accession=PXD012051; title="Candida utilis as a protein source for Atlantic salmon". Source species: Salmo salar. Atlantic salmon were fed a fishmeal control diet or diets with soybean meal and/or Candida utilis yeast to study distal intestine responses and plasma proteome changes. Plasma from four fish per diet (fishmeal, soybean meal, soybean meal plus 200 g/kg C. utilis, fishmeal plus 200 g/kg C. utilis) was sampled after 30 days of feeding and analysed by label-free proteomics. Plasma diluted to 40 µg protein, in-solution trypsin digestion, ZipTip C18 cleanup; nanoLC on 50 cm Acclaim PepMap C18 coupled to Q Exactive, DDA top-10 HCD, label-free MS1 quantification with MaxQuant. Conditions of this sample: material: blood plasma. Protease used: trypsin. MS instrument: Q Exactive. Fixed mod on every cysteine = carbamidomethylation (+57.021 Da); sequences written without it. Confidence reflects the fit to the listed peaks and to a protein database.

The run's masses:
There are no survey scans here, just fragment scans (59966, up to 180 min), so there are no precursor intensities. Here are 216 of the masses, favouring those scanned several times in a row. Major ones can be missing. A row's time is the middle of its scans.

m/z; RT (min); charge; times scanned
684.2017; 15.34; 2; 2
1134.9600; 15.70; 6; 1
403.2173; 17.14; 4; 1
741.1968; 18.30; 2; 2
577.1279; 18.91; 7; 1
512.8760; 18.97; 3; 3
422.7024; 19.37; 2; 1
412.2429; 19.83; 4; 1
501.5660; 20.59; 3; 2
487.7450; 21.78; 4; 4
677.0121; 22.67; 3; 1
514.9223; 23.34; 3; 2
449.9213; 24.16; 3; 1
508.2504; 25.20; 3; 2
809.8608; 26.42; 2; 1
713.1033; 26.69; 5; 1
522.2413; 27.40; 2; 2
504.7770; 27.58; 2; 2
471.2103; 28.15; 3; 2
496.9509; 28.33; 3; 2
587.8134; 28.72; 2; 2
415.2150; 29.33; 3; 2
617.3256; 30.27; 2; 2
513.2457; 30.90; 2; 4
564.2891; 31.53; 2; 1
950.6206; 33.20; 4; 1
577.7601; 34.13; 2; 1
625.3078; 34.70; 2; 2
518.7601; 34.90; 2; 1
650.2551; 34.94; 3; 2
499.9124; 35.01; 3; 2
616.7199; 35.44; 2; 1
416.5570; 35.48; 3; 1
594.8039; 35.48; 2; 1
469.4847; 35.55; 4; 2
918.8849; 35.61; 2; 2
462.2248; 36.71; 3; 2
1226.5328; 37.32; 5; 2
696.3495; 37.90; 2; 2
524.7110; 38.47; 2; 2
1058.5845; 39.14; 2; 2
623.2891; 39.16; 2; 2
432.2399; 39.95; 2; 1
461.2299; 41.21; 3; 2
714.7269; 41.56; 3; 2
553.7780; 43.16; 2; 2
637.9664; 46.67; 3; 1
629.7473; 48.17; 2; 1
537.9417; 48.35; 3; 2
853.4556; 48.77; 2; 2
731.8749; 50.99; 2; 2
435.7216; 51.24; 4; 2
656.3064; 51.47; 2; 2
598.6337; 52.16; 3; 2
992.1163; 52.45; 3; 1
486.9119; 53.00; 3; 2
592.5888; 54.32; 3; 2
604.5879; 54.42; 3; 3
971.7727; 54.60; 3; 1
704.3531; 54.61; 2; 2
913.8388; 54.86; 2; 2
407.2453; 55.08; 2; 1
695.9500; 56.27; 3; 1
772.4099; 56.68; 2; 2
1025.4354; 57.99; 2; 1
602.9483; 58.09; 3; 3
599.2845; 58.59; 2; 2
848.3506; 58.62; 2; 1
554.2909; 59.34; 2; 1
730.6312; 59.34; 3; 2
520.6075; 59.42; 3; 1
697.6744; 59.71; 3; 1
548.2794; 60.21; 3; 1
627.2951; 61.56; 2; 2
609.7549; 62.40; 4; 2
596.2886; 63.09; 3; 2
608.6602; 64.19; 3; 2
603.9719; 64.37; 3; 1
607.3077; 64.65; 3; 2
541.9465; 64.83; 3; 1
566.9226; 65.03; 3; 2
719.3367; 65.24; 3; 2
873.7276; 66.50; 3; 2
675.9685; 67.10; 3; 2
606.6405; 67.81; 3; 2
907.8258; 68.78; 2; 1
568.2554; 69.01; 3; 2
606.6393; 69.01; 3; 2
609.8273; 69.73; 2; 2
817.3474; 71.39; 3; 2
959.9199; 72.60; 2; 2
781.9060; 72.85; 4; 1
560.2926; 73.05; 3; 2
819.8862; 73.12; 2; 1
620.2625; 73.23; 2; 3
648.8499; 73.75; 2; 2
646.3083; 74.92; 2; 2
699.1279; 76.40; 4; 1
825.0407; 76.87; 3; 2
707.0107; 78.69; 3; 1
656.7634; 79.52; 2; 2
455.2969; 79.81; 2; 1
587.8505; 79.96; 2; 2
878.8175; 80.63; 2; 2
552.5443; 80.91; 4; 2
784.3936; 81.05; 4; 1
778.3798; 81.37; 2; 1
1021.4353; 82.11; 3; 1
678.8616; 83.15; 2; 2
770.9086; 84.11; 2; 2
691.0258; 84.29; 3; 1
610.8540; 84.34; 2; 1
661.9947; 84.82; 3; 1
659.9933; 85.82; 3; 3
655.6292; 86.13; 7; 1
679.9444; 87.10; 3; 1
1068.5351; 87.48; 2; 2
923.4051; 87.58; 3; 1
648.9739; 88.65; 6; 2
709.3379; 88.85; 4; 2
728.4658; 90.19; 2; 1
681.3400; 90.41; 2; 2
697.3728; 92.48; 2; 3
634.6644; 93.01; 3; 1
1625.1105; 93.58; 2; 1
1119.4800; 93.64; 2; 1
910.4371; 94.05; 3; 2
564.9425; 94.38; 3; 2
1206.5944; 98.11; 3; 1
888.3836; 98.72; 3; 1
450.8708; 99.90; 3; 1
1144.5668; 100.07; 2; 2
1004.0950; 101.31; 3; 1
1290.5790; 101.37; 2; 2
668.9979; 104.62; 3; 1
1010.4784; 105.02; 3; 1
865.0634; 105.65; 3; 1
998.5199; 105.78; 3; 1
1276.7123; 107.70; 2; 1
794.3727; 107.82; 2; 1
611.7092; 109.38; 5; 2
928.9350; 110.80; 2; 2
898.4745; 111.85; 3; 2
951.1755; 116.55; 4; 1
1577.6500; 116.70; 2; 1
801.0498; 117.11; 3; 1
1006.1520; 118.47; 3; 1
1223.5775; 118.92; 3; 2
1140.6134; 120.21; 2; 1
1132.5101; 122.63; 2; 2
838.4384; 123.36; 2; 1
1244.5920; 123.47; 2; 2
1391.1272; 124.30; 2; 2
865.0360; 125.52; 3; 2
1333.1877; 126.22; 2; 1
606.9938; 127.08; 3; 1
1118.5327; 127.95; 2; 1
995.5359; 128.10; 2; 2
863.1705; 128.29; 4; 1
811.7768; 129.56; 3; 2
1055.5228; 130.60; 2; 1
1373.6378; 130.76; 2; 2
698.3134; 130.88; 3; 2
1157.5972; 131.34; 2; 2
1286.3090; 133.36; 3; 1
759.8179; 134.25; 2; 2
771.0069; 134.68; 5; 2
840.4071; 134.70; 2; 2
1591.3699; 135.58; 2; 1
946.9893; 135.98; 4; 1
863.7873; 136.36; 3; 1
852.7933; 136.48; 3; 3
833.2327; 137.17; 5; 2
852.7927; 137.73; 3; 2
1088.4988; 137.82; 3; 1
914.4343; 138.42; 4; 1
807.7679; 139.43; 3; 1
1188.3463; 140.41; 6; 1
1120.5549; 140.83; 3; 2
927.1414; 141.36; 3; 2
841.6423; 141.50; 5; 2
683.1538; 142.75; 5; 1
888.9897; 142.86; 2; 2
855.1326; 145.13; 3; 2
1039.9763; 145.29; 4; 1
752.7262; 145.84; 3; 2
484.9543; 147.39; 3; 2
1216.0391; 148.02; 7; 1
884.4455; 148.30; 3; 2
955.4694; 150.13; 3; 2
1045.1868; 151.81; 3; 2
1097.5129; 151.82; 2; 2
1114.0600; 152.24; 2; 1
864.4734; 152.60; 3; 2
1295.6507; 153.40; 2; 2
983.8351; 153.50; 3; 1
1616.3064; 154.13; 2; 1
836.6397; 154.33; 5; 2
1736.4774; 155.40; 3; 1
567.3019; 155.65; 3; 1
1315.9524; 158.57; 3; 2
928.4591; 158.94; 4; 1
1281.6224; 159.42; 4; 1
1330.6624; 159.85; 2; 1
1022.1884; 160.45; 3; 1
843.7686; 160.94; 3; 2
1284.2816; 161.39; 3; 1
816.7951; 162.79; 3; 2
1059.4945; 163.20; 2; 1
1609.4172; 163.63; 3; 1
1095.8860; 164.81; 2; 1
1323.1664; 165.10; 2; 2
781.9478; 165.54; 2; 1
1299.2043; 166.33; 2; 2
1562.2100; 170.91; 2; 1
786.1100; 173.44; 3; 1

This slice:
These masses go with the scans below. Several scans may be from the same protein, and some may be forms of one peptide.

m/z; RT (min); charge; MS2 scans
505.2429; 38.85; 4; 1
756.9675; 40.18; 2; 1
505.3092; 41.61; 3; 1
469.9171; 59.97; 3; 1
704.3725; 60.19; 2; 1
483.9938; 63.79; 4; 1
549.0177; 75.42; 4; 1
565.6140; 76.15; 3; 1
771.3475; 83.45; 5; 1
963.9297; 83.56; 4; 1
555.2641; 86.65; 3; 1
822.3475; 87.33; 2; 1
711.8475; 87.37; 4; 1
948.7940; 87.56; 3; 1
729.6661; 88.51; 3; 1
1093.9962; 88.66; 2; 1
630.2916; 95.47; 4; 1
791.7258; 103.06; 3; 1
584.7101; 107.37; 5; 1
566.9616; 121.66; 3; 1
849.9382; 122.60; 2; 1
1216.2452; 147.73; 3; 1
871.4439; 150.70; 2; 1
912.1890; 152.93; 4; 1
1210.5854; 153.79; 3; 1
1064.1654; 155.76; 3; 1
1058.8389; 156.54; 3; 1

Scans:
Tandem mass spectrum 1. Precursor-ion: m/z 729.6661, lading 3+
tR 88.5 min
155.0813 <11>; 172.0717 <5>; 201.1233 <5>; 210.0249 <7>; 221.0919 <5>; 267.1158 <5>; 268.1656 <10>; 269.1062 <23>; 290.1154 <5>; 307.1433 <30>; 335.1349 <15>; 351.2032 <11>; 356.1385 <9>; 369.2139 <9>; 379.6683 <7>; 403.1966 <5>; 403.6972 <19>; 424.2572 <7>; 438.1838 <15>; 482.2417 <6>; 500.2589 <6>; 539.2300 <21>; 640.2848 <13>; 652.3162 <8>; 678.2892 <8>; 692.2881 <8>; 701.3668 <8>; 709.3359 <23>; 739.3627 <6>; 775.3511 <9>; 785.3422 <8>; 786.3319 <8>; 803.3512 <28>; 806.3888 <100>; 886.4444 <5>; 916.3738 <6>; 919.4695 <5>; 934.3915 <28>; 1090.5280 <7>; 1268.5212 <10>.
Annotation: {"155.0813": "int PG", "172.0717": "int NG", "201.1233": "int SI", "221.0919": "int GY", "268.1656": "int LPG", "269.1062": "b(2)", "290.1154": "y(2)-17", "307.1433": "y(2)", "335.1349": "int NGY", "356.1385": "b(3)", "369.2139": "int PGLT", "403.6972": "y(7)^2+", "438.1838": "y(3)", "539.2300": "y(4)", "640.2848": "b(6)", "652.3162": "y(5)", "709.3359": "y(6)", "775.3511": "a(7)", "785.3422": "b(7)-18", "786.3319": "b(7)-17", "803.3512": "b(7)", "806.3888": "y(7)", "916.3738": "b(8)-18", "919.4695": "y(8)", "934.3915": "b(8)", "1090.5280": "y(10)", "1268.5212": "b(11)"}
First choice: MHSINGYMYGNLPGLTMCK, very high, 99%
From: ferroxidase (cp, A0A1S3KL83)

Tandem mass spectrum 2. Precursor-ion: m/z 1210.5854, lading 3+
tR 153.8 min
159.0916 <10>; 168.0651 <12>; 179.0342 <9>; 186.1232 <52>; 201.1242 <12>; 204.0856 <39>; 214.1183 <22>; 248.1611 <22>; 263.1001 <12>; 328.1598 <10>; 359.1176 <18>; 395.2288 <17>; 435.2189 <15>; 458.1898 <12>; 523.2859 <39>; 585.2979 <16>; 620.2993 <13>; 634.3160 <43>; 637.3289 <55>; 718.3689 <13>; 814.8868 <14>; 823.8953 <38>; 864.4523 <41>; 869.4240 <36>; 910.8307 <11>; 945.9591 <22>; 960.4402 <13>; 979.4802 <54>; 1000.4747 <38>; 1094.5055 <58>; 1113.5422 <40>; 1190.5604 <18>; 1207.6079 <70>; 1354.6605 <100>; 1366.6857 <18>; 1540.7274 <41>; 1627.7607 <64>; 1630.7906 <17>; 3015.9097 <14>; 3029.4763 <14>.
Annotation: {"159.0916": "imm. W", "186.1232": "a(2)", "201.1242": "int TV", "214.1183": "b(2)", "248.1611": "y(2)", "263.1001": "int FD", "328.1598": "b(3)", "359.1176": "int DEN", "395.2288": "y(3)", "435.2189": "b(7)^2+", "458.1898": "int LDDN", "523.2859": "y(4)", "585.2979": "b(5)", "620.2993": "y(5)-17", "634.3160": "b(11)-18^2+", "637.3289": "y(5)", "814.8868": "b(14)-18^2+", "823.8953": "b(14)^2+", "864.4523": "y(7)", "869.4240": "b(7)", "979.4802": "y(8)", "1000.4747": "b(8)", "1094.5055": "y(9)", "1113.5422": "b(9)", "1190.5604": "y(10)-17", "1207.6079": "y(10)", "1354.6605": "y(11)", "1366.6857": "b(12)-18", "1540.7274": "y(12)", "1627.7607": "y(13)"}
First choice: NVNKEFHMLATVFDENLSWFLDDNINQFTK, very high, 99%
From: ferroxidase (cp, A0A1S3KL83)

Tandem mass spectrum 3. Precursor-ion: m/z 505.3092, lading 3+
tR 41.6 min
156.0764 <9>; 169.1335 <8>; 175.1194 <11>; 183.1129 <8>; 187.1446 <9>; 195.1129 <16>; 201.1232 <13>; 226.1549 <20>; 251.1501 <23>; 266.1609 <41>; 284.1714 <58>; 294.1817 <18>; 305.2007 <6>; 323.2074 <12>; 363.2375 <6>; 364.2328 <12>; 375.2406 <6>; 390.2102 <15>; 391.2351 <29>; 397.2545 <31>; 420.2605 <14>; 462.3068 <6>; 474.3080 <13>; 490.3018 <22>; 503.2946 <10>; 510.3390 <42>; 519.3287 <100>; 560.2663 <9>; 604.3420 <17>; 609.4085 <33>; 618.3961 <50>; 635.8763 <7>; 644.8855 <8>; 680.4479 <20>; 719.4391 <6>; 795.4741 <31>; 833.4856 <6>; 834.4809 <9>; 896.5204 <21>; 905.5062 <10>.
Annotation: {"183.1129": "int VT-18", "195.1129": "int PP", "201.1232": "int VT", "226.1549": "b(2)", "251.1501": "int IH", "266.1609": "y(2)-18", "284.1714": "y(2)", "294.1817": "int PPV", "305.2007": "b(3)-18", "323.2074": "b(3)", "364.2328": "int IIH", "391.2351": "int PPPV", "397.2545": "y(3)", "420.2605": "b(4)", "490.3018": "int PPPVV", "510.3390": "y(4)", "519.3287": "b(5)", "609.4085": "y(5)", "618.3961": "b(6)", "635.8763": "y(12)-18^2+", "644.8855": "y(12)^2+", "680.4479": "y(6)", "719.4391": "b(7)", "795.4741": "y(7)", "896.5204": "y(8)", "905.5062": "b(9)"}
First choice: KPPPVVTN[+0.9840]AVIIHK, very high, 99%
From: Complement factor H-like (LOC106598656, A0ABM3EHC4)

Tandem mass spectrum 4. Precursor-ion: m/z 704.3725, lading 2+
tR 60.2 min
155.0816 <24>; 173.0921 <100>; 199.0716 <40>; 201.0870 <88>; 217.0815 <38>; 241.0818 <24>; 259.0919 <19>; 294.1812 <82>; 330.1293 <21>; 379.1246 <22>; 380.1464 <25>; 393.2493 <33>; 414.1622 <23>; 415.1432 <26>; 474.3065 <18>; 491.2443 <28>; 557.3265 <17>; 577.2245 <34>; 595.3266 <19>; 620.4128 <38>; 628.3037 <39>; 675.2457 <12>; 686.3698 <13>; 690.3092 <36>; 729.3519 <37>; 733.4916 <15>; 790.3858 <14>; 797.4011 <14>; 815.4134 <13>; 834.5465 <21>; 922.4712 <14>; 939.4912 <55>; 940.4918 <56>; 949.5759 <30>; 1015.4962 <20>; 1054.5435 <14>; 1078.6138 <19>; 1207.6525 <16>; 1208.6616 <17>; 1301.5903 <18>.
Annotation: {"173.0921": "a(2)", "199.0716": "int DT-18", "201.0870": "b(2)", "217.0815": "int DT", "241.0818": "int EE-18", "259.0919": "int EE", "294.1812": "y(2)", "330.1293": "b(3)", "393.2493": "y(3)", "474.3065": "y(4)-18", "595.3266": "y(10)-18^2+", "620.4128": "y(5)", "675.2457": "b(6)", "733.4916": "y(6)", "834.5465": "y(7)", "949.5759": "y(8)", "1015.4962": "b(9)", "1078.6138": "y(9)", "1207.6525": "y(10)", "1208.6616": "y(10) isotope"}
First choice: AEEEDTIKVVFK, very high, 99%
From: ferroxidase (cp, A0A1S3KL83)
Likely interfering peptide: QSSEYLVSCNPLTHTNEK, 3+, precursor 703.00. Ions: y(4) 491.2443, y(5) 628.3037, y(6) 729.3519, y(8) 939.4912

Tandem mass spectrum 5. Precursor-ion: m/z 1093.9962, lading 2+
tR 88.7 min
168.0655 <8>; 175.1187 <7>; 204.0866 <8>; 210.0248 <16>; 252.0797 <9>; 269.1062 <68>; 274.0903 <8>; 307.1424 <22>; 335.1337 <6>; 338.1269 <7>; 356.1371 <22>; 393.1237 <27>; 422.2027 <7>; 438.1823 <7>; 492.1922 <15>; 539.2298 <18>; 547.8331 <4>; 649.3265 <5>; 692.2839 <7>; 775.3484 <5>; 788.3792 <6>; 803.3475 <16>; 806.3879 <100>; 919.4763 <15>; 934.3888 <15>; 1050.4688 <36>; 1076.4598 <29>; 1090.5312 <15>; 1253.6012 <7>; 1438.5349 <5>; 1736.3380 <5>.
Same neutral mass as scan 1, at another charge and at about the same time. Shared peaks include that scan's b(7), b(8), y(2), y(3), y(4), y(7), y(8) and y(10).
Annotation: {"269.1062": "b(2)", "307.1424": "y(2)", "335.1337": "int NGY", "338.1269": "b(3)-18", "356.1371": "b(3)", "393.1237": "int TMC", "438.1823": "y(3)", "539.2298": "y(4)", "775.3484": "a(7)", "788.3792": "y(7)-18", "803.3475": "b(7)", "806.3879": "y(7)", "919.4763": "y(8)", "934.3888": "b(8)", "1090.5312": "y(10)", "1253.6012": "y(11)"}
First choice: MHSINGYMYGNLPGLTMCK, very high, 99%
From: ferroxidase (cp, A0A1S3KL83)

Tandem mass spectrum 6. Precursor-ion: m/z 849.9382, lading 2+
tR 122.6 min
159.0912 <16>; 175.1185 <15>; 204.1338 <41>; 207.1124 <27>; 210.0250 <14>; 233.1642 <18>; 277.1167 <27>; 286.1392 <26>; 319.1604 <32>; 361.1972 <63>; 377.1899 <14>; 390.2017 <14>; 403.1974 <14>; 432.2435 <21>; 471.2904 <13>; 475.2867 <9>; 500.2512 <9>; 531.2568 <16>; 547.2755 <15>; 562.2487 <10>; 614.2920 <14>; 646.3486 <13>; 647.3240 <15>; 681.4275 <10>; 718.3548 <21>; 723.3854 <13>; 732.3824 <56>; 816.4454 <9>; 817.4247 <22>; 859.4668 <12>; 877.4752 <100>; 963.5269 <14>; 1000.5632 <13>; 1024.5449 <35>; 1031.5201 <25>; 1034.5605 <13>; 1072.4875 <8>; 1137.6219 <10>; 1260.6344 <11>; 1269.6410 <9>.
Annotation: {"286.1392": "b(3)", "390.2017": "int FEL", "403.1974": "int FPGT", "475.2867": "y(4)", "531.2568": "int PGTFQ", "562.2487": "b(5)", "859.4668": "y(8)-18", "877.4752": "y(8)", "1024.5449": "y(9)", "1137.6219": "y(10)"}
First choice: ADVFELFPGTFQTVK, high, 90%
From: ferroxidase (cp, A0A1S3KL83)

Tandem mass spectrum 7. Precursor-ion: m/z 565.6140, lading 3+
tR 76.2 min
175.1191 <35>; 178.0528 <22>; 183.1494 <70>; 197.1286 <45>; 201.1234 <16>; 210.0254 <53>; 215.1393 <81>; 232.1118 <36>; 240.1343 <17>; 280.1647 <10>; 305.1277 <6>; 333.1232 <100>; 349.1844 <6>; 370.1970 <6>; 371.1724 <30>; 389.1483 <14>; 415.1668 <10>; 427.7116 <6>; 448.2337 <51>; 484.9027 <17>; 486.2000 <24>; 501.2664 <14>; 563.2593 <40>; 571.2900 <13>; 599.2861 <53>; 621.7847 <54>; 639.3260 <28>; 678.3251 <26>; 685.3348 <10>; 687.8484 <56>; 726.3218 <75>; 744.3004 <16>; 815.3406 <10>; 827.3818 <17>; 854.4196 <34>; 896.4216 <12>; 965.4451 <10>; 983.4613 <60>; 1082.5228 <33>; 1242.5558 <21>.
Annotation: {"175.1191": "y(1)", "215.1393": "a(2)", "371.1724": "int PLC", "389.1483": "int CVE", "427.7116": "y(6)^2+", "448.2337": "y(3)", "484.9027": "y(11)^3+", "563.2593": "y(4)", "599.2861": "int PLCVE", "621.7847": "y(9)^2+", "678.3251": "y(10)^2+", "726.3218": "y(5)", "854.4196": "y(6)", "965.4451": "y(7)-18", "983.4613": "y(7)", "1082.5228": "y(8)", "1242.5558": "y(9)"}
First choice: ELPLCVEKYDLCR, very high, 99%
From: Complement factor H-like (LOC106598656, A0ABM3EHC4)

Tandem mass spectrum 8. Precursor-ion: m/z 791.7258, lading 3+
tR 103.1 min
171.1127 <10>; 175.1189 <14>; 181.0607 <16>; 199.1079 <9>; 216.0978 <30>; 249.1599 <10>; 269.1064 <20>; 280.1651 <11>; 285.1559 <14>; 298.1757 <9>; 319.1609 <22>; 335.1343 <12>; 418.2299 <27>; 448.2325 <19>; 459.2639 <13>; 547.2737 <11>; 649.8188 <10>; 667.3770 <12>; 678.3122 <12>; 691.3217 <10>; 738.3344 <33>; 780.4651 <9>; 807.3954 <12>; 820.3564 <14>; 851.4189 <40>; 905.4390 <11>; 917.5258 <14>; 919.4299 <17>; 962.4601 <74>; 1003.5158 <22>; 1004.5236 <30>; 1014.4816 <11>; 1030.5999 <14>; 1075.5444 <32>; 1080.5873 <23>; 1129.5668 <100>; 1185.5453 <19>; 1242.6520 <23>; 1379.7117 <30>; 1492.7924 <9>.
Annotation: {"269.1064": "b(2)", "285.1559": "int GIN", "319.1609": "y(3)", "335.1343": "int YGN", "418.2299": "y(4)", "547.2737": "y(5)", "649.8188": "b(12)^2+", "678.3122": "y(6)", "738.3344": "b(7)", "851.4189": "b(8)", "905.4390": "y(8)", "962.4601": "y(9)", "1014.4816": "b(9)", "1075.5444": "y(10)", "1185.5453": "b(11)"}
First choice: MHGINGQLYGNLLGLNMEVGDK, very high, 99%
From: ferroxidase (cp, A0A1S3KL83)

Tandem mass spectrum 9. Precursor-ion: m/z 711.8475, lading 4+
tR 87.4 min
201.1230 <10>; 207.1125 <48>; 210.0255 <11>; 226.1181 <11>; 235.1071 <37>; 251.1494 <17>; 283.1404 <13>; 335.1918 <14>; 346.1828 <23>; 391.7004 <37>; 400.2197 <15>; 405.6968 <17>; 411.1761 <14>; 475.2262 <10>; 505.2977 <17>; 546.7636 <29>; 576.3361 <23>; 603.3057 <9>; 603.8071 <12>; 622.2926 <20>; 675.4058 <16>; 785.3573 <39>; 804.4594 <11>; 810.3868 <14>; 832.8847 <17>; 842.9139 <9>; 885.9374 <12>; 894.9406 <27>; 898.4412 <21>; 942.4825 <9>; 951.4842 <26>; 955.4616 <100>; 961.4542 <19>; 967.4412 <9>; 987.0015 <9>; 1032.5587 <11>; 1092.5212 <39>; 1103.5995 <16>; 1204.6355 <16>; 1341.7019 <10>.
Annotation: {"201.1230": "int LS", "251.1494": "int HL", "283.1404": "b(3)-18", "346.1828": "y(3)", "400.2197": "b(4)", "405.6968": "b(7)^2+", "411.1761": "int SWH", "475.2262": "y(4)", "546.7636": "y(9)^2+", "603.3057": "y(10)^2+", "603.8071": "y(10)^2+ isotope", "622.2926": "y(5)", "785.3573": "y(6)", "810.3868": "b(7)", "832.8847": "y(15)^2+", "898.4412": "y(7)", "955.4616": "y(8)", "961.4542": "y(18)^2+", "1092.5212": "y(9)"}
First choice: GDKVSWHLSGLGSEADIHGLYFEGNR, high, 90%
From: ferroxidase (cp, A0A1S3KL83)

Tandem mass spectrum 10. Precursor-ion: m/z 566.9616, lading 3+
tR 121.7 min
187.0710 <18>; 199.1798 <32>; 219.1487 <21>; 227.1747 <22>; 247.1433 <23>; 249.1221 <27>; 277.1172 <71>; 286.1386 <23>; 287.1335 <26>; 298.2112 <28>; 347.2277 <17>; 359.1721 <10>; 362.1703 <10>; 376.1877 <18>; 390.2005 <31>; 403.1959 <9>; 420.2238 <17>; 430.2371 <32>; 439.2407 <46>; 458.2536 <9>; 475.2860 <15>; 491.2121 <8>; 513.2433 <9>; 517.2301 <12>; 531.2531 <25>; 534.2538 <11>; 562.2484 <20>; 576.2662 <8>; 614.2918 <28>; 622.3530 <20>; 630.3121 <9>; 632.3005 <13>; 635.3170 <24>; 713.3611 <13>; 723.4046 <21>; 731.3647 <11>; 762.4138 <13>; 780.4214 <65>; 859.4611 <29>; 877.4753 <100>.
The same neutral mass as scan 6, in a different charge state. Recurring here: that scan's b(3), b(5), y(4) and y(8).
Annotation: {"187.0710": "b(2)", "219.1487": "int VF-28", "247.1433": "int VF", "249.1221": "int TF", "277.1172": "int FE", "286.1386": "b(3)", "347.2277": "y(3)", "362.1703": "int DVF", "376.1877": "int VFE", "390.2005": "int FEL", "403.1959": "int FPGT", "430.2371": "y(8)-18^2+", "439.2407": "y(8)^2+", "475.2860": "y(4)", "491.2121": "int DVFE", "531.2531": "int PGTFQ", "534.2538": "a(5)", "562.2484": "b(5)", "622.3530": "y(5)", "632.3005": "int PGTFQT", "723.4046": "y(6)", "762.4138": "y(7)-18", "780.4214": "y(7)", "859.4611": "y(8)-18", "877.4753": "y(8)"}
First choice: ADVFELFPGTFQTVK, very high, 99%
From: ferroxidase (cp, A0A1S3KL83)

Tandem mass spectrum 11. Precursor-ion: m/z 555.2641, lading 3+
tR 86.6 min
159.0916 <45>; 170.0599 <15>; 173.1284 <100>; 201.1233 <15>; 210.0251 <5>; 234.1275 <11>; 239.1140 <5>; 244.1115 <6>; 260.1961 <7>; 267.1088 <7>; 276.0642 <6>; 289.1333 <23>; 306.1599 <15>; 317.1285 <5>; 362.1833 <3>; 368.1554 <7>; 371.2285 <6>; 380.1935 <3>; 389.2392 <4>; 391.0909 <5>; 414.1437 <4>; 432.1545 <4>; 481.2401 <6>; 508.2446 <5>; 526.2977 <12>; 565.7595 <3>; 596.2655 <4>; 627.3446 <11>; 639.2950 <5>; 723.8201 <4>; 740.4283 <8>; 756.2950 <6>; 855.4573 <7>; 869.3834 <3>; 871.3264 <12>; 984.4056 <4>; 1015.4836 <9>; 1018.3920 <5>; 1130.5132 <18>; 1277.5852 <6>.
Annotation: {"159.0916": "imm. W", "173.1284": "a(2)", "201.1233": "b(2)", "239.1140": "int TH", "260.1961": "y(2)", "267.1088": "int HE", "276.0642": "int DC", "362.1833": "int HEI-18", "368.1554": "int THE", "371.2285": "y(3)-18", "380.1935": "int HEI", "389.2392": "y(3)", "391.0909": "int DCD", "481.2401": "int LTHE", "508.2446": "y(8)^2+", "526.2977": "y(4)", "565.7595": "y(9)^2+", "627.3446": "y(5)", "639.2950": "y(10)^2+", "723.8201": "y(11)-17^2+", "740.4283": "y(6)", "855.4573": "y(7)", "1015.4836": "y(8)", "1130.5132": "y(9)", "1277.5852": "y(10)"}
First choice: TVWFDCDLTHEIK, very high, 99%
From: Complement factor H-like (LOC106598656, A0ABM3EHC4)

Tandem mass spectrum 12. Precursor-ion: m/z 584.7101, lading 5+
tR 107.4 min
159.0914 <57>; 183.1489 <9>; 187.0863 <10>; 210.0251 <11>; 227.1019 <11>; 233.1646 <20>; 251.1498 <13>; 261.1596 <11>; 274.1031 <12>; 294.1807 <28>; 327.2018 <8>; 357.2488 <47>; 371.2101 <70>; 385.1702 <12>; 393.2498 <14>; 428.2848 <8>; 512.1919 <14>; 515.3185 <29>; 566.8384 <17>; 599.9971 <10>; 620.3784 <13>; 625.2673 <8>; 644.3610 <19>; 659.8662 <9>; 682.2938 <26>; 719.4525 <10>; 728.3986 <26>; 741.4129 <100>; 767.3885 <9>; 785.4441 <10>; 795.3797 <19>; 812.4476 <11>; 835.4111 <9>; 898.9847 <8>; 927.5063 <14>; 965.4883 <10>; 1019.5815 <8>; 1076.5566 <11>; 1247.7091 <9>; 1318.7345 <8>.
Annotation: {"274.1031": "b(3)", "294.1807": "y(2)", "327.2018": "int VNI", "393.2498": "y(3)", "512.1919": "int DMQH", "566.8384": "y(10)^2+", "620.3784": "y(5)", "659.8662": "y(12)^2+", "719.4525": "y(6)", "728.3986": "y(13)^2+", "767.3885": "b(22)^3+", "898.9847": "y(16)^2+", "927.5063": "y(17)^2+", "1019.5815": "y(9)", "1247.7091": "y(11)", "1318.7345": "y(12)"}
First choice: SADMQHLGILGPMIHADIGDKVNIVFK, high, 90%
From: ferroxidase (cp, A0A1S3KL83)

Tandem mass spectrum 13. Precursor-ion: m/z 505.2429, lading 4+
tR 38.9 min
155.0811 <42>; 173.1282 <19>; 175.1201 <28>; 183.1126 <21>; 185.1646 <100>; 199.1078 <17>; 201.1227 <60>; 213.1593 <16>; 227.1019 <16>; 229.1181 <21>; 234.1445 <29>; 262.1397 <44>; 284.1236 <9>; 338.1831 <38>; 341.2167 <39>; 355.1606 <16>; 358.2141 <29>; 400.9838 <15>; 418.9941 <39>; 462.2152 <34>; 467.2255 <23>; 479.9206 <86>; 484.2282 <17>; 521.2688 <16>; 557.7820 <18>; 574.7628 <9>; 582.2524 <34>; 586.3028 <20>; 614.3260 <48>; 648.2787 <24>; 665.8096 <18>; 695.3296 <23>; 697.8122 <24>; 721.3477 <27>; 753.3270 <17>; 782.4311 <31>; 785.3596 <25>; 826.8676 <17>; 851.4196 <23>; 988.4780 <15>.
Annotation: {"185.1646": "a(2)", "213.1593": "b(2)", "234.1445": "y(2)", "284.1236": "int GPE", "355.1606": "int PEQ", "521.2688": "y(4)", "574.7628": "y(9)^2+", "648.2787": "y(10)^2+", "665.8096": "y(11)-64^2+", "697.8122": "y(11)^2+", "753.3270": "y(12)-17^2+", "851.4196": "y(7)", "988.4780": "y(8)"}
First choice: LVGPEQVM[+15.9949]CHSDKTWSK, very high, 99%
From: Complement factor H-like (LOC106598656, A0ABM3EHC4)

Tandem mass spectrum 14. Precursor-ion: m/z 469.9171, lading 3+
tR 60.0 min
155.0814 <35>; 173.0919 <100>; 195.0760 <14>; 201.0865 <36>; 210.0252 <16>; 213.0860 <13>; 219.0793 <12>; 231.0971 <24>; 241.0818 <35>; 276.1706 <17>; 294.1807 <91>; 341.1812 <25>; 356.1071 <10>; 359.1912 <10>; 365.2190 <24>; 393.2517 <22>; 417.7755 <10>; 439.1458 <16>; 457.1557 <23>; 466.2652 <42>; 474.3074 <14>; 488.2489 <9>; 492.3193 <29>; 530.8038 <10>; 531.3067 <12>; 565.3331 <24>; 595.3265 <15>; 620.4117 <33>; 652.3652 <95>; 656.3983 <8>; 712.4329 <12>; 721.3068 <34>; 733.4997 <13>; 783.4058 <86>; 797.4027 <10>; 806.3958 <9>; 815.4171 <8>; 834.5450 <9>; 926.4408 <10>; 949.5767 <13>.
The same neutral mass as scan 4, at another charge and at about the same time. Shared peaks include that scan's b(2), y(2), y(3), y(5), y(6), y(7) and y(8).
Annotation: {"173.0919": "a(2)", "201.0865": "b(2)", "276.1706": "y(2)-18", "294.1807": "y(2)", "393.2517": "y(3)", "417.7755": "y(7)^2+", "474.3074": "y(4)-18", "492.3193": "y(4)", "530.8038": "y(9)-18^2+", "531.3067": "y(9)-18^2+ isotope", "595.3265": "y(10)-18^2+", "620.4117": "y(5)", "733.4997": "y(6)", "834.5450": "y(7)", "949.5767": "y(8)"}
First choice: AEEEDTIKVVFK, very high, 99%
From: ferroxidase (cp, A0A1S3KL83)

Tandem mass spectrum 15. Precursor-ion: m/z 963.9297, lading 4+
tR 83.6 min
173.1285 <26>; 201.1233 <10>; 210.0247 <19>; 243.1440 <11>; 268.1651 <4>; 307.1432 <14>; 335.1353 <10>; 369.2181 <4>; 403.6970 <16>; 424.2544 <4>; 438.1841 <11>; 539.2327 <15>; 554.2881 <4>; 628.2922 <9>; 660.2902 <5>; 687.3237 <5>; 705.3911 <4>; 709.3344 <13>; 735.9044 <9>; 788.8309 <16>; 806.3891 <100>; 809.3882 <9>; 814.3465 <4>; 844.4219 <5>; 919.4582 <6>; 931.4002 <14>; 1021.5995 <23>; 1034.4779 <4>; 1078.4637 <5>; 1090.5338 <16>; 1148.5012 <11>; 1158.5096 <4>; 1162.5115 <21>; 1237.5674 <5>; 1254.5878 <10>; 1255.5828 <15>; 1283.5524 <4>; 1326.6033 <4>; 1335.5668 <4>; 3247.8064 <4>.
Annotation: {"173.1285": "a(2)", "201.1233": "b(2)", "243.1440": "int NK", "268.1651": "int LPG", "307.1432": "y(2)", "335.1353": "int YGN", "403.6970": "y(7)^2+", "438.1841": "y(3)", "539.2327": "y(4)", "554.2881": "b(5)-18", "687.3237": "b(6)", "709.3344": "y(6)", "806.3891": "y(7)", "931.4002": "b(8)", "1078.4637": "b(9)", "1090.5338": "y(10)", "1335.5668": "b(11)"}
First choice: TVNKEDEDFQESNKMHSIN[+0.9840]GYMYGNLPGLTMCK via the M+1 peak, moderate, 65%; alternatively TVNKEDEDFQESN[+0.9840]KMHSINGYMYGNLPGLTMCK via the M+1 peak, very low, 10%; alternatively TVNKEDEDFQESNKMHSINGYMYGN[+0.9840]LPGLTMCK via the M+1 peak, very low, 10%
From: ferroxidase (cp, A0A1S3KL83)

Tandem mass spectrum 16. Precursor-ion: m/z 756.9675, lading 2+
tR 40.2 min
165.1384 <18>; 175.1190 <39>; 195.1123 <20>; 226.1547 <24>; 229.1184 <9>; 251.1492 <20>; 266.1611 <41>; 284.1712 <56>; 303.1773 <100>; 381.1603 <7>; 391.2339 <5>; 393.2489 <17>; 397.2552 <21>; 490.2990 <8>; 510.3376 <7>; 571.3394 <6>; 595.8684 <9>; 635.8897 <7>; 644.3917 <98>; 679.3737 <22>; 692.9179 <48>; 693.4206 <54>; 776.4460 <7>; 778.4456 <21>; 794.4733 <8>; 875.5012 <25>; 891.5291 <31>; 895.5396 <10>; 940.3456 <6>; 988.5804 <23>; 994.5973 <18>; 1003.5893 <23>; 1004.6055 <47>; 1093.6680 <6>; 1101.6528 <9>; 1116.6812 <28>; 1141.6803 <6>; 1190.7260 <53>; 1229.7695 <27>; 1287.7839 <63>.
Relative to scan 3, the neutral mass is about 0.99 Da lighter. Shared peaks include scan 3's b(2), y(2), y(3) and y(4). Moved by the same mass, divided by the ion's charge: scan 3's y(7) to 794.4733, y(8) to 895.5396, y(12)^2+ to 644.3917.
Annotation: {"195.1123": "int PP", "226.1547": "b(2)", "251.1492": "int IH", "266.1611": "y(2)-18", "284.1712": "y(2)", "391.2339": "int PPPV", "393.2489": "int PPVV", "397.2552": "y(3)", "490.2990": "int PPPVV", "510.3376": "y(4)", "595.8684": "y(11)^2+", "635.8897": "y(12)-17^2+", "644.3917": "y(12)^2+", "692.9179": "y(13)^2+", "693.4206": "y(13)^2+ isotope", "794.4733": "y(7)", "895.5396": "y(8)", "994.5973": "y(9)", "1003.5893": "b(10)", "1093.6680": "y(10)", "1116.6812": "b(11)", "1190.7260": "y(11)", "1229.7695": "b(12)", "1287.7839": "y(12)"}
First choice: KPPPVVTNAVIIHK, very high, 99%
From: Complement factor H-like (LOC106598656, A0ABM3EHC4)

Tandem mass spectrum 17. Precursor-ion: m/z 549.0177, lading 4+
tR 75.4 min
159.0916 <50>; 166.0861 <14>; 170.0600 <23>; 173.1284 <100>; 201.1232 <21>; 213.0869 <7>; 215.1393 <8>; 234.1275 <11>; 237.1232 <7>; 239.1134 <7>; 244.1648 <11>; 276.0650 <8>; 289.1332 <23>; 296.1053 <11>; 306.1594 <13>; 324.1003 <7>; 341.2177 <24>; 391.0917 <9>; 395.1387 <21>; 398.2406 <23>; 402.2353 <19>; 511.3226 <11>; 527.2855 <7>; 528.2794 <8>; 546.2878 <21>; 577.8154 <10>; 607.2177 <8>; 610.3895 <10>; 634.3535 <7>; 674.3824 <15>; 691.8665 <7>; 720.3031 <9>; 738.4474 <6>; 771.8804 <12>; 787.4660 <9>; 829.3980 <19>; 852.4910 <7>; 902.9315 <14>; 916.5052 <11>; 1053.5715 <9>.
Annotation: {"159.0916": "imm. W", "173.1284": "a(2)", "201.1232": "b(2)", "215.1393": "int LT", "239.1134": "int TH", "276.0650": "int DC", "391.0917": "int DCD", "402.2353": "y(4)", "527.2855": "y(10)^2+", "528.2794": "y(6)-18", "546.2878": "y(6)", "577.8154": "y(11)^2+", "634.3535": "y(12)^2+", "674.3824": "y(7)", "691.8665": "y(13)^2+", "771.8804": "y(14)^2+", "787.4660": "y(8)", "829.3980": "y(15)^2+", "902.9315": "y(16)^2+", "916.5052": "y(9)", "1053.5715": "y(10)"}
First choice: TVWFDCDLTHEIKGSPSAK via the M+2 peak, very high, 99%
From: Complement factor H-like (LOC106598656, A0ABM3EHC4)

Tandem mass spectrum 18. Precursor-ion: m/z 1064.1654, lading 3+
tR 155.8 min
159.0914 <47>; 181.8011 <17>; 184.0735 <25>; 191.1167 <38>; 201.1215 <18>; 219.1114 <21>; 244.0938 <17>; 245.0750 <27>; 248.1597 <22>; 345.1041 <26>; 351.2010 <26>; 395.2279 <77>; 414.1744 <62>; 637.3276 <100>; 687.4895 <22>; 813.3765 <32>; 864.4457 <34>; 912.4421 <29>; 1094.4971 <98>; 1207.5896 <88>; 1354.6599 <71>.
Relative to scan 2, the neutral mass is about 439.26 Da lighter. Recurring here: scan 2's y(2), y(3), y(5), y(7), y(9), y(10) and y(11).
Annotation: {"159.0914": "imm. W", "201.1215": "int TV", "244.0938": "int EN", "245.0750": "int DE", "248.1597": "y(2)", "345.1041": "int DDN", "395.2279": "y(3)", "414.1744": "b(3)", "637.3276": "y(5)", "864.4457": "y(7)", "1094.4971": "y(9)", "1207.5896": "y(10)", "1354.6599": "y(11)"}
First choice: EFHM[+15.9949]LATVFDENLSWFLDDNINQFTK, high, 90%
From: ferroxidase (cp, A0A1S3KL83)

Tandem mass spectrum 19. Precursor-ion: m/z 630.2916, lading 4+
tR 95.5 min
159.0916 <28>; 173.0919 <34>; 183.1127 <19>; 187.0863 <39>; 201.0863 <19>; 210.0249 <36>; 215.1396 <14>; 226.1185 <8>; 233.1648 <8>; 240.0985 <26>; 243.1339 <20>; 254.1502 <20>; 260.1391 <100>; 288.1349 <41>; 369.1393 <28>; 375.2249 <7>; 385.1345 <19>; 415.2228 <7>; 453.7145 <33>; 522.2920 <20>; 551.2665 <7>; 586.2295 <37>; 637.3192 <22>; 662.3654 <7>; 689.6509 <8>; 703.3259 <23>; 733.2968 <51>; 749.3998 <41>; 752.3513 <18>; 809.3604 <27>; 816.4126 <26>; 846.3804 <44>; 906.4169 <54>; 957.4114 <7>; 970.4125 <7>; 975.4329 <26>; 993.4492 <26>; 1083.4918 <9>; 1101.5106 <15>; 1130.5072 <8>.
Annotation: {"159.0916": "imm. W", "260.1391": "a(2)", "288.1349": "b(2)", "375.2249": "y(3)", "385.1345": "int PGN[+0.9840]D", "453.7145": "y(8)^2+", "522.2920": "y(4)", "637.3192": "y(5)", "752.3513": "y(6)", "809.3604": "y(7)", "846.3804": "b(14)-18^2+", "906.4169": "y(8)", "975.4329": "y(9)-18", "993.4492": "y(9)", "1130.5072": "y(10)"}
First choice: TWEQEMYHGLIHSPGN[+0.9840]DFIDK, high, 90%
From: ferroxidase (cp, A0A1S3KL83)

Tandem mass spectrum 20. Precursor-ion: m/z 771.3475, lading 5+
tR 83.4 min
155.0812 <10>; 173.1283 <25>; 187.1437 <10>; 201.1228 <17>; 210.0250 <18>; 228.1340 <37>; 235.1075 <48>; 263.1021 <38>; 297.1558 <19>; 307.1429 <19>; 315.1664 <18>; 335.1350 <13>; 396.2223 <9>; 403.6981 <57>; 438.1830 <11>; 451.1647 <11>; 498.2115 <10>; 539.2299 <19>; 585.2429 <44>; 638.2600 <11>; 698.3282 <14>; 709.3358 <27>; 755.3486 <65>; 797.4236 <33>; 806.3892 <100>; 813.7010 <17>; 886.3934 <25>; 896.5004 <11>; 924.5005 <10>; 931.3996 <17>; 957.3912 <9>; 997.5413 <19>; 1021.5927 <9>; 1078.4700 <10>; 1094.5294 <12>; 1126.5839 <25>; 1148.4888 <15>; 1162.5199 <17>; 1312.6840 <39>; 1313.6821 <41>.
Annotation: {"173.1283": "a(2)", "201.1228": "b(2)", "297.1558": "b(3)-18", "307.1429": "y(2)", "315.1664": "b(3)", "335.1350": "int YGN", "403.6981": "y(7)^2+", "438.1830": "y(3)", "539.2299": "y(4)", "709.3358": "y(6)", "806.3892": "y(7)", "931.3996": "b(8)", "1078.4700": "b(9)"}
First choice: TVNKEDEDFQESNKMHSIN[+0.9840]GYMYGNLPGLTMCK via the M+1 peak, low, 60%; alternatively TVNKEDEDFQESN[+0.9840]KMHSINGYMYGNLPGLTMCK via the M+1 peak, very low, 10%; alternatively TVNKEDEDFQESNKMHSINGYMYGN[+0.9840]LPGLTMCK via the M+1 peak, very low, 10%; alternatively TVNKEDEDFQESNKMHSINGYMYGNLPGLTMCK via the M+2 peak, very low, 5%
Either deamidation, or the instrument picked a heavier isotope.
From: ferroxidase (cp, A0A1S3KL83)

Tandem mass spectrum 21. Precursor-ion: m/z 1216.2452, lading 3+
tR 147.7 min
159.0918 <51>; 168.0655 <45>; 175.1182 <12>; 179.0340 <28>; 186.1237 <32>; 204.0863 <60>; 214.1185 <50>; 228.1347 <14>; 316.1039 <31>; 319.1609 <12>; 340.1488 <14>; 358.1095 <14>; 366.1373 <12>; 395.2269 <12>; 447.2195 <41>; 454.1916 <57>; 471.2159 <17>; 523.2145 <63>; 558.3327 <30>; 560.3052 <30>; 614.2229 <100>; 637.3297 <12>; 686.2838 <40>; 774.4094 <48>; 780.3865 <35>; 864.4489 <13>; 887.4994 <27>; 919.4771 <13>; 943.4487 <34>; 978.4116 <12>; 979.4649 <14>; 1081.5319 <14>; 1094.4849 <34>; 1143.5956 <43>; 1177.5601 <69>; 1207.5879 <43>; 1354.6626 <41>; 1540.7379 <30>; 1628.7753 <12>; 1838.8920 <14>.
Annotation: {"159.0918": "imm. W", "186.1237": "a(2)", "214.1185": "b(2)", "395.2269": "y(3)", "637.3297": "y(5)", "864.4489": "y(7)", "979.4649": "y(8)", "1207.5879": "y(10)", "1354.6626": "y(11)", "1540.7379": "y(12)"}
First choice: NVNKEFHM[+15.9949]LATVFDEN[+0.9840]LSWFLDDNINQFTK, very low, 35%; alternatively NVN[+0.9840]KEFHM[+15.9949]LATVFDENLSWFLDDNINQFTK, very low, 25%; alternatively NVNKEFHM[+15.9949]LATVFDENLSWFLDDNINQFTK via the M+1 peak, very low, 20%; alternatively N[+0.9840]VNKEFHM[+15.9949]LATVFDENLSWFLDDNINQFTK, very low, 5%
Either deamidation, or the instrument picked a heavier isotope.
From: ferroxidase (cp, A0A1S3KL83)

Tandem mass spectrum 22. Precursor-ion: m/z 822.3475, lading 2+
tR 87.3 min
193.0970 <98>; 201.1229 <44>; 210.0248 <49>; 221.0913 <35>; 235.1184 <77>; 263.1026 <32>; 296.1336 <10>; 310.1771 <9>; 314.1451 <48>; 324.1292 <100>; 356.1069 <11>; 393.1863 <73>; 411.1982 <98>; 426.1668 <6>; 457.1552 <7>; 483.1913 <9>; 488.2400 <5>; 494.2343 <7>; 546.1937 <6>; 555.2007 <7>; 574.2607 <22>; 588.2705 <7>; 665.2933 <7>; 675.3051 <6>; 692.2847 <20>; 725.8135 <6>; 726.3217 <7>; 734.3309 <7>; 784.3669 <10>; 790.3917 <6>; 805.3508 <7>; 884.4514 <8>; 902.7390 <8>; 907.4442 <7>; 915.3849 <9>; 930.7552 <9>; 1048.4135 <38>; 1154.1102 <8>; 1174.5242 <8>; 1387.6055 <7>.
Annotation: {"193.0970": "a(2)", "221.0913": "b(2)", "235.1184": "int PH", "263.1026": "int FD", "296.1336": "y(3)-18", "314.1451": "y(3)", "393.1863": "y(4)-18", "411.1982": "y(4)", "426.1668": "int YFD", "483.1913": "b(4)", "574.2607": "y(5)", "675.3051": "y(6)", "915.3849": "y(8)-18", "1048.4135": "y(9)"}
First choice: GYFDLDEETYPHGT, very high, 99%
From: Complement factor H-like (LOC106598656, A0ABM3EHC4)

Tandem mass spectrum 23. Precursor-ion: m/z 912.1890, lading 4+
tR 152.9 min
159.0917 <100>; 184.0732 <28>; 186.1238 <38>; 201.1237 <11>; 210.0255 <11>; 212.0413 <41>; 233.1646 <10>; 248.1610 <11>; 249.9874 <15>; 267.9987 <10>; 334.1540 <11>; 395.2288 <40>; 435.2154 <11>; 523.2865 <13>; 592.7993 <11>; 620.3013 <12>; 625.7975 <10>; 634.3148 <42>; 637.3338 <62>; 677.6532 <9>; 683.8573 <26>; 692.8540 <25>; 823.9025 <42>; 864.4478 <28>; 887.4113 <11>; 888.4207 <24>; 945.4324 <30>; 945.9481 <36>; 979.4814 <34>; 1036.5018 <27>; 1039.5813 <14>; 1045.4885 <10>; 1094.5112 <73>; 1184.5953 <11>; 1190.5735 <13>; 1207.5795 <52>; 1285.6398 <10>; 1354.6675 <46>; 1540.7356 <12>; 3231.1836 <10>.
Compared with scan 2, the neutral mass is about 15.99 Da heavier. Shared peaks include that scan's y(2), y(3), y(4), y(5), y(7), y(8), y(9) and y(11).
Annotation: {"159.0917": "imm. W", "186.1238": "a(2)", "201.1237": "int TV", "248.1610": "y(2)", "334.1540": "b(8)^3+", "395.2288": "y(3)", "435.2154": "b(7)^2+", "523.2865": "y(4)", "592.7993": "b(10)^2+", "620.3013": "y(5)-17", "634.3148": "b(11)-18^2+", "637.3338": "y(5)", "683.8573": "b(12)-18^2+", "692.8540": "b(12)^2+", "823.9025": "b(14)^2+", "864.4478": "y(7)", "888.4207": "b(15)^2+", "945.4324": "b(16)^2+", "979.4814": "y(8)", "1036.5018": "b(18)-18^2+", "1045.4885": "b(18)^2+", "1094.5112": "y(9)", "1184.5953": "b(10)", "1190.5735": "y(10)-17", "1207.5795": "y(10)", "1285.6398": "b(11)", "1354.6675": "y(11)"}
First choice: NVNKEFHMLATVFDENLSW[+15.9949]FLDDNINQFTK, very high, 99%
From: ferroxidase (cp, A0A1S3KL83)

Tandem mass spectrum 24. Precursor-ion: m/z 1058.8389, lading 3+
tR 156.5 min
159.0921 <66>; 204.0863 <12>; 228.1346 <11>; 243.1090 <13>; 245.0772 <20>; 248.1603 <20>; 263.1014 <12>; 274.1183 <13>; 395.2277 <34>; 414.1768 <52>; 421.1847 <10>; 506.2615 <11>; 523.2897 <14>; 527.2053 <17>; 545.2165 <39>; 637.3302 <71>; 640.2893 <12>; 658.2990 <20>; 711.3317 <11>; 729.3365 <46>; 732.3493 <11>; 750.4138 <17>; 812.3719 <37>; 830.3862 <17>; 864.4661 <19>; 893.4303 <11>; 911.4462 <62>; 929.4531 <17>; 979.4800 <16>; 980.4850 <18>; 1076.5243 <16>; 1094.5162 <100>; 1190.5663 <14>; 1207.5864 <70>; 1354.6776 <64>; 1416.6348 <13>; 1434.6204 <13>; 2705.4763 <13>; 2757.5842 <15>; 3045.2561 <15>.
Relative to scan 18, this peptide measures about 15.98 Da lighter. Recurring here: that scan's b(3), y(2), y(3), y(5), y(9), y(10) and y(11).
Annotation: {"159.0921": "imm. W", "228.1346": "int NL", "243.1090": "int NQ", "245.0772": "int DE", "248.1603": "y(2)", "263.1014": "int FD", "274.1183": "int SW", "395.2277": "y(3)", "414.1768": "b(3)", "421.1847": "int SWF", "506.2615": "y(4)-17", "523.2897": "y(4)", "527.2053": "b(4)-18", "545.2165": "b(4)", "637.3302": "y(5)", "640.2893": "b(5)-18", "658.2990": "b(5)", "711.3317": "b(6)-18", "729.3365": "b(6)", "750.4138": "y(6)", "812.3719": "b(7)-18", "830.3862": "b(7)", "864.4661": "y(7)", "911.4462": "b(8)-18", "929.4531": "b(8)", "979.4800": "y(8)", "980.4850": "y(8) isotope", "1076.5243": "b(9)", "1094.5162": "y(9)", "1190.5663": "y(10)-17", "1207.5864": "y(10)", "1354.6776": "y(11)", "1416.6348": "b(12)-18", "1434.6204": "b(12)"}
First choice: EFHMLATVFDENLSWFLDDNINQFTK, very high, 99%
From: ferroxidase (cp, A0A1S3KL83)

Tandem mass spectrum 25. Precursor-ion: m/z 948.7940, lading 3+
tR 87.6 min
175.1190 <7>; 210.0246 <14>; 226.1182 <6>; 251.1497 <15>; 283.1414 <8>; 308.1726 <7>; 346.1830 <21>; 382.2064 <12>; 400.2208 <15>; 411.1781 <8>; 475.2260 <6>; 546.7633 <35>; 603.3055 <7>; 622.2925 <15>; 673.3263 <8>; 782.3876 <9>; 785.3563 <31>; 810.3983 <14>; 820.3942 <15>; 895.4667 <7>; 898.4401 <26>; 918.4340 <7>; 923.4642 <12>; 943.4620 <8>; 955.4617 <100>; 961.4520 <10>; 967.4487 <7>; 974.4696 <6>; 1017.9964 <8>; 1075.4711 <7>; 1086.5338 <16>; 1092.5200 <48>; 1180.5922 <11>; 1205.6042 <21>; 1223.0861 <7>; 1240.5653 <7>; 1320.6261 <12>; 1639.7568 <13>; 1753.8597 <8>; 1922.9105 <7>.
Same neutral mass as scan 9, at another charge and at about the same time. Recurring here: scan 9's y(5), y(6), y(7), y(8), y(9), y(9)^2+, y(10)^2+ and y(18)^2+.
Annotation: {"175.1190": "y(1)", "251.1497": "int HL", "283.1414": "b(3)-18", "308.1726": "int IHG", "346.1830": "y(3)", "382.2064": "b(4)-18", "400.2208": "b(4)", "411.1781": "int SWH", "475.2260": "y(4)", "546.7633": "y(9)^2+", "603.3055": "y(10)^2+", "622.2925": "y(5)", "673.3263": "b(6)", "782.3876": "a(7)", "785.3563": "y(6)", "810.3983": "b(7)", "820.3942": "b(16)^2+", "898.4401": "y(7)", "923.4642": "b(8)", "955.4617": "y(8)", "961.4520": "y(18)^2+", "1017.9964": "y(19)^2+", "1086.5338": "y(20)^2+", "1092.5200": "y(9)", "1205.6042": "y(10)", "1223.0861": "y(22)^2+", "1320.6261": "y(11)", "1639.7568": "b(16)"}
First choice: GDKVSWHLSGLGSEADIHGLYFEGNR, very high, 99%
From: ferroxidase (cp, A0A1S3KL83)

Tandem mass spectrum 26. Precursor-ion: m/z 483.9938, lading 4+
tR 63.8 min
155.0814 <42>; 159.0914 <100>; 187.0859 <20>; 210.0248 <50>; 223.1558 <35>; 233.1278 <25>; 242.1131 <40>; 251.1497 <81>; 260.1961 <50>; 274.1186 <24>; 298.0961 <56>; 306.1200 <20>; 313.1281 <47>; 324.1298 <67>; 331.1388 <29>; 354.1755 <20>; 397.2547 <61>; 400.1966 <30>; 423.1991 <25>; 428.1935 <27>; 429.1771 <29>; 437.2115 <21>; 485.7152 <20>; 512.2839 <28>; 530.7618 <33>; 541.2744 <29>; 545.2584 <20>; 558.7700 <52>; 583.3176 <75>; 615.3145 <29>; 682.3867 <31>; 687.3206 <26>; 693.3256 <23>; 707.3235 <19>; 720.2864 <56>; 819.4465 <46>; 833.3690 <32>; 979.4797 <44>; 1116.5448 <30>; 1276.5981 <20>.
Annotation: {"159.0914": "imm. W", "233.1278": "a(2)", "242.1131": "int PGS", "260.1961": "y(2)", "313.1281": "int GSW-18", "324.1298": "int ADH", "331.1388": "int GSW", "397.2547": "y(3)", "423.1991": "int HVAD", "428.1935": "int PGSW", "437.2115": "int ADHI", "512.2839": "y(4)", "541.2744": "int PGSWL", "558.7700": "y(9)^2+", "583.3176": "y(5)", "615.3145": "y(10)^2+", "682.3867": "y(6)", "819.4465": "y(7)", "979.4797": "y(8)", "1116.5448": "y(9)"}
First choice: YPGSWLLHCHVADHIK, very high, 99%
From: ferroxidase (cp, A0A1S3KL83)

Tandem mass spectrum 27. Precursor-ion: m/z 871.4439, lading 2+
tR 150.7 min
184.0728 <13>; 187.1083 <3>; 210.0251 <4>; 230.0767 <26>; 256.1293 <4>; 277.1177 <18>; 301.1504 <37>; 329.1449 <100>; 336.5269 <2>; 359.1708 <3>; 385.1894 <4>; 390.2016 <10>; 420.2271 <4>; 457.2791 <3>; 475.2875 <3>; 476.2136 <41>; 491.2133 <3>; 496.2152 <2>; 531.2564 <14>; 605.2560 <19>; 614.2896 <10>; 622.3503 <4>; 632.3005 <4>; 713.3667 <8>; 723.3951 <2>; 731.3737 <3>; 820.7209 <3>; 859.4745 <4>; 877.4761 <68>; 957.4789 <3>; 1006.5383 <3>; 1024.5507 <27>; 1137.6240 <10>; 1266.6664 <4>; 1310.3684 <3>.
Against scan 10, this peptide measures about 43.01 Da heavier. Shared peaks include scan 10's y(4), y(5), y(6) and y(8). Shifted by that mass: that scan's b(2) to 230.0767, b(3) to 329.1449, b(5) to 605.2560.
Annotation: {"230.0767": "b(2)", "256.1293": "int PGT", "277.1177": "int FE", "301.1504": "a(3)", "329.1449": "b(3)", "390.2016": "int FEL", "457.2791": "y(4)-18", "475.2875": "y(4)", "476.2136": "b(4)", "491.2133": "int DVFE", "531.2564": "int PGTFQ", "605.2560": "b(5)", "622.3503": "y(5)", "632.3005": "int PGTFQT", "723.3951": "y(6)", "859.4745": "y(8)-18", "877.4761": "y(8)", "1006.5383": "y(9)-18", "1024.5507": "y(9)", "1137.6240": "y(10)", "1266.6664": "y(11)"}
First choice: [+43.0058]-ADVFELFPGTFQTVK, high, 90%
From: ferroxidase (cp, A0A1S3KL83)

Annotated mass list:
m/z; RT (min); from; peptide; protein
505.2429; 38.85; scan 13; LVGPEQVM[+15.9949]CHSDKTWSK; Complement factor H-like (A0ABM3EHC4)
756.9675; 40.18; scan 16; KPPPVVTNAVIIHK; Complement factor H-like (A0ABM3EHC4)
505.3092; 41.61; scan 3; KPPPVVTN[+0.9840]AVIIHK; Complement factor H-like (A0ABM3EHC4)
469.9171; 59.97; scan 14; AEEEDTIKVVFK; ferroxidase (A0A1S3KL83)
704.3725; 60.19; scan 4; AEEEDTIKVVFK; ferroxidase (A0A1S3KL83)
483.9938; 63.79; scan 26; YPGSWLLHCHVADHIK; ferroxidase (A0A1S3KL83)
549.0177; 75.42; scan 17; TVWFDCDLTHEIKGSPSAK via the M+2 peak; Complement factor H-like (A0ABM3EHC4)
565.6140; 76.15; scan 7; ELPLCVEKYDLCR; Complement factor H-like (A0ABM3EHC4)
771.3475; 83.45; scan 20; TVNKEDEDFQESNKMHSIN[+0.9840]GYMYGNLPGLTMCK via the M+1 peak (uncertain); ferroxidase (A0A1S3KL83)
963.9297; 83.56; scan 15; TVNKEDEDFQESNKMHSIN[+0.9840]GYMYGNLPGLTMCK via the M+1 peak (uncertain); ferroxidase (A0A1S3KL83)
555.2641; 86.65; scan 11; TVWFDCDLTHEIK; Complement factor H-like (A0ABM3EHC4)
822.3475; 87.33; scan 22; GYFDLDEETYPHGT; Complement factor H-like (A0ABM3EHC4)
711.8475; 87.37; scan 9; GDKVSWHLSGLGSEADIHGLYFEGNR; ferroxidase (A0A1S3KL83)
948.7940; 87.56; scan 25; GDKVSWHLSGLGSEADIHGLYFEGNR; ferroxidase (A0A1S3KL83)
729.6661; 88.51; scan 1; MHSINGYMYGNLPGLTMCK; ferroxidase (A0A1S3KL83)
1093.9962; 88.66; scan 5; MHSINGYMYGNLPGLTMCK; ferroxidase (A0A1S3KL83)
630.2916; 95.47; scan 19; TWEQEMYHGLIHSPGN[+0.9840]DFIDK; ferroxidase (A0A1S3KL83)
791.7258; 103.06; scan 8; MHGINGQLYGNLLGLNMEVGDK; ferroxidase (A0A1S3KL83)
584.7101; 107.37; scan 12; SADMQHLGILGPMIHADIGDKVNIVFK; ferroxidase (A0A1S3KL83)
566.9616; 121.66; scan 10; ADVFELFPGTFQTVK; ferroxidase (A0A1S3KL83)
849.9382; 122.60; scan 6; ADVFELFPGTFQTVK; ferroxidase (A0A1S3KL83)
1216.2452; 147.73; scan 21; NVNKEFHM[+15.9949]LATVFDEN[+0.9840]LSWFLDDNINQFTK (uncertain); ferroxidase (A0A1S3KL83)
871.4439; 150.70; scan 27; [+43.0058]-ADVFELFPGTFQTVK; ferroxidase (A0A1S3KL83)
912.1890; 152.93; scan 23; NVNKEFHMLATVFDENLSW[+15.9949]FLDDNINQFTK; ferroxidase (A0A1S3KL83)
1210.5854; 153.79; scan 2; NVNKEFHMLATVFDENLSWFLDDNINQFTK; ferroxidase (A0A1S3KL83)
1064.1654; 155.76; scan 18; EFHM[+15.9949]LATVFDENLSWFLDDNINQFTK; ferroxidase (A0A1S3KL83)
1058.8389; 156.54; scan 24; EFHMLATVFDENLSWFLDDNINQFTK; ferroxidase (A0A1S3KL83)

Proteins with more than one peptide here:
- Scans 1, 2, 4, 5, 6, 8, 9, 10, 12, 14, 15, 18, 19, 20, 21, 23, 24, 25, 26 and 27: 11 peptides of ferroxidase (cp, A0A1S3KL83). These scans cover residues 497-508, 627-656, 660-718, 804-824, 853-879, 1013-1034, 1069-1083 and 1088-1103 of its 1122 residues.
- Scans 3, 7, 11, 13, 16, 17 and 22: 6 peptides of Complement factor H-like (LOC106598656, A0ABM3EHC4). These scans cover residues 44-57, 121-139, 147-173 and 1258-1274 of its 1299 residues.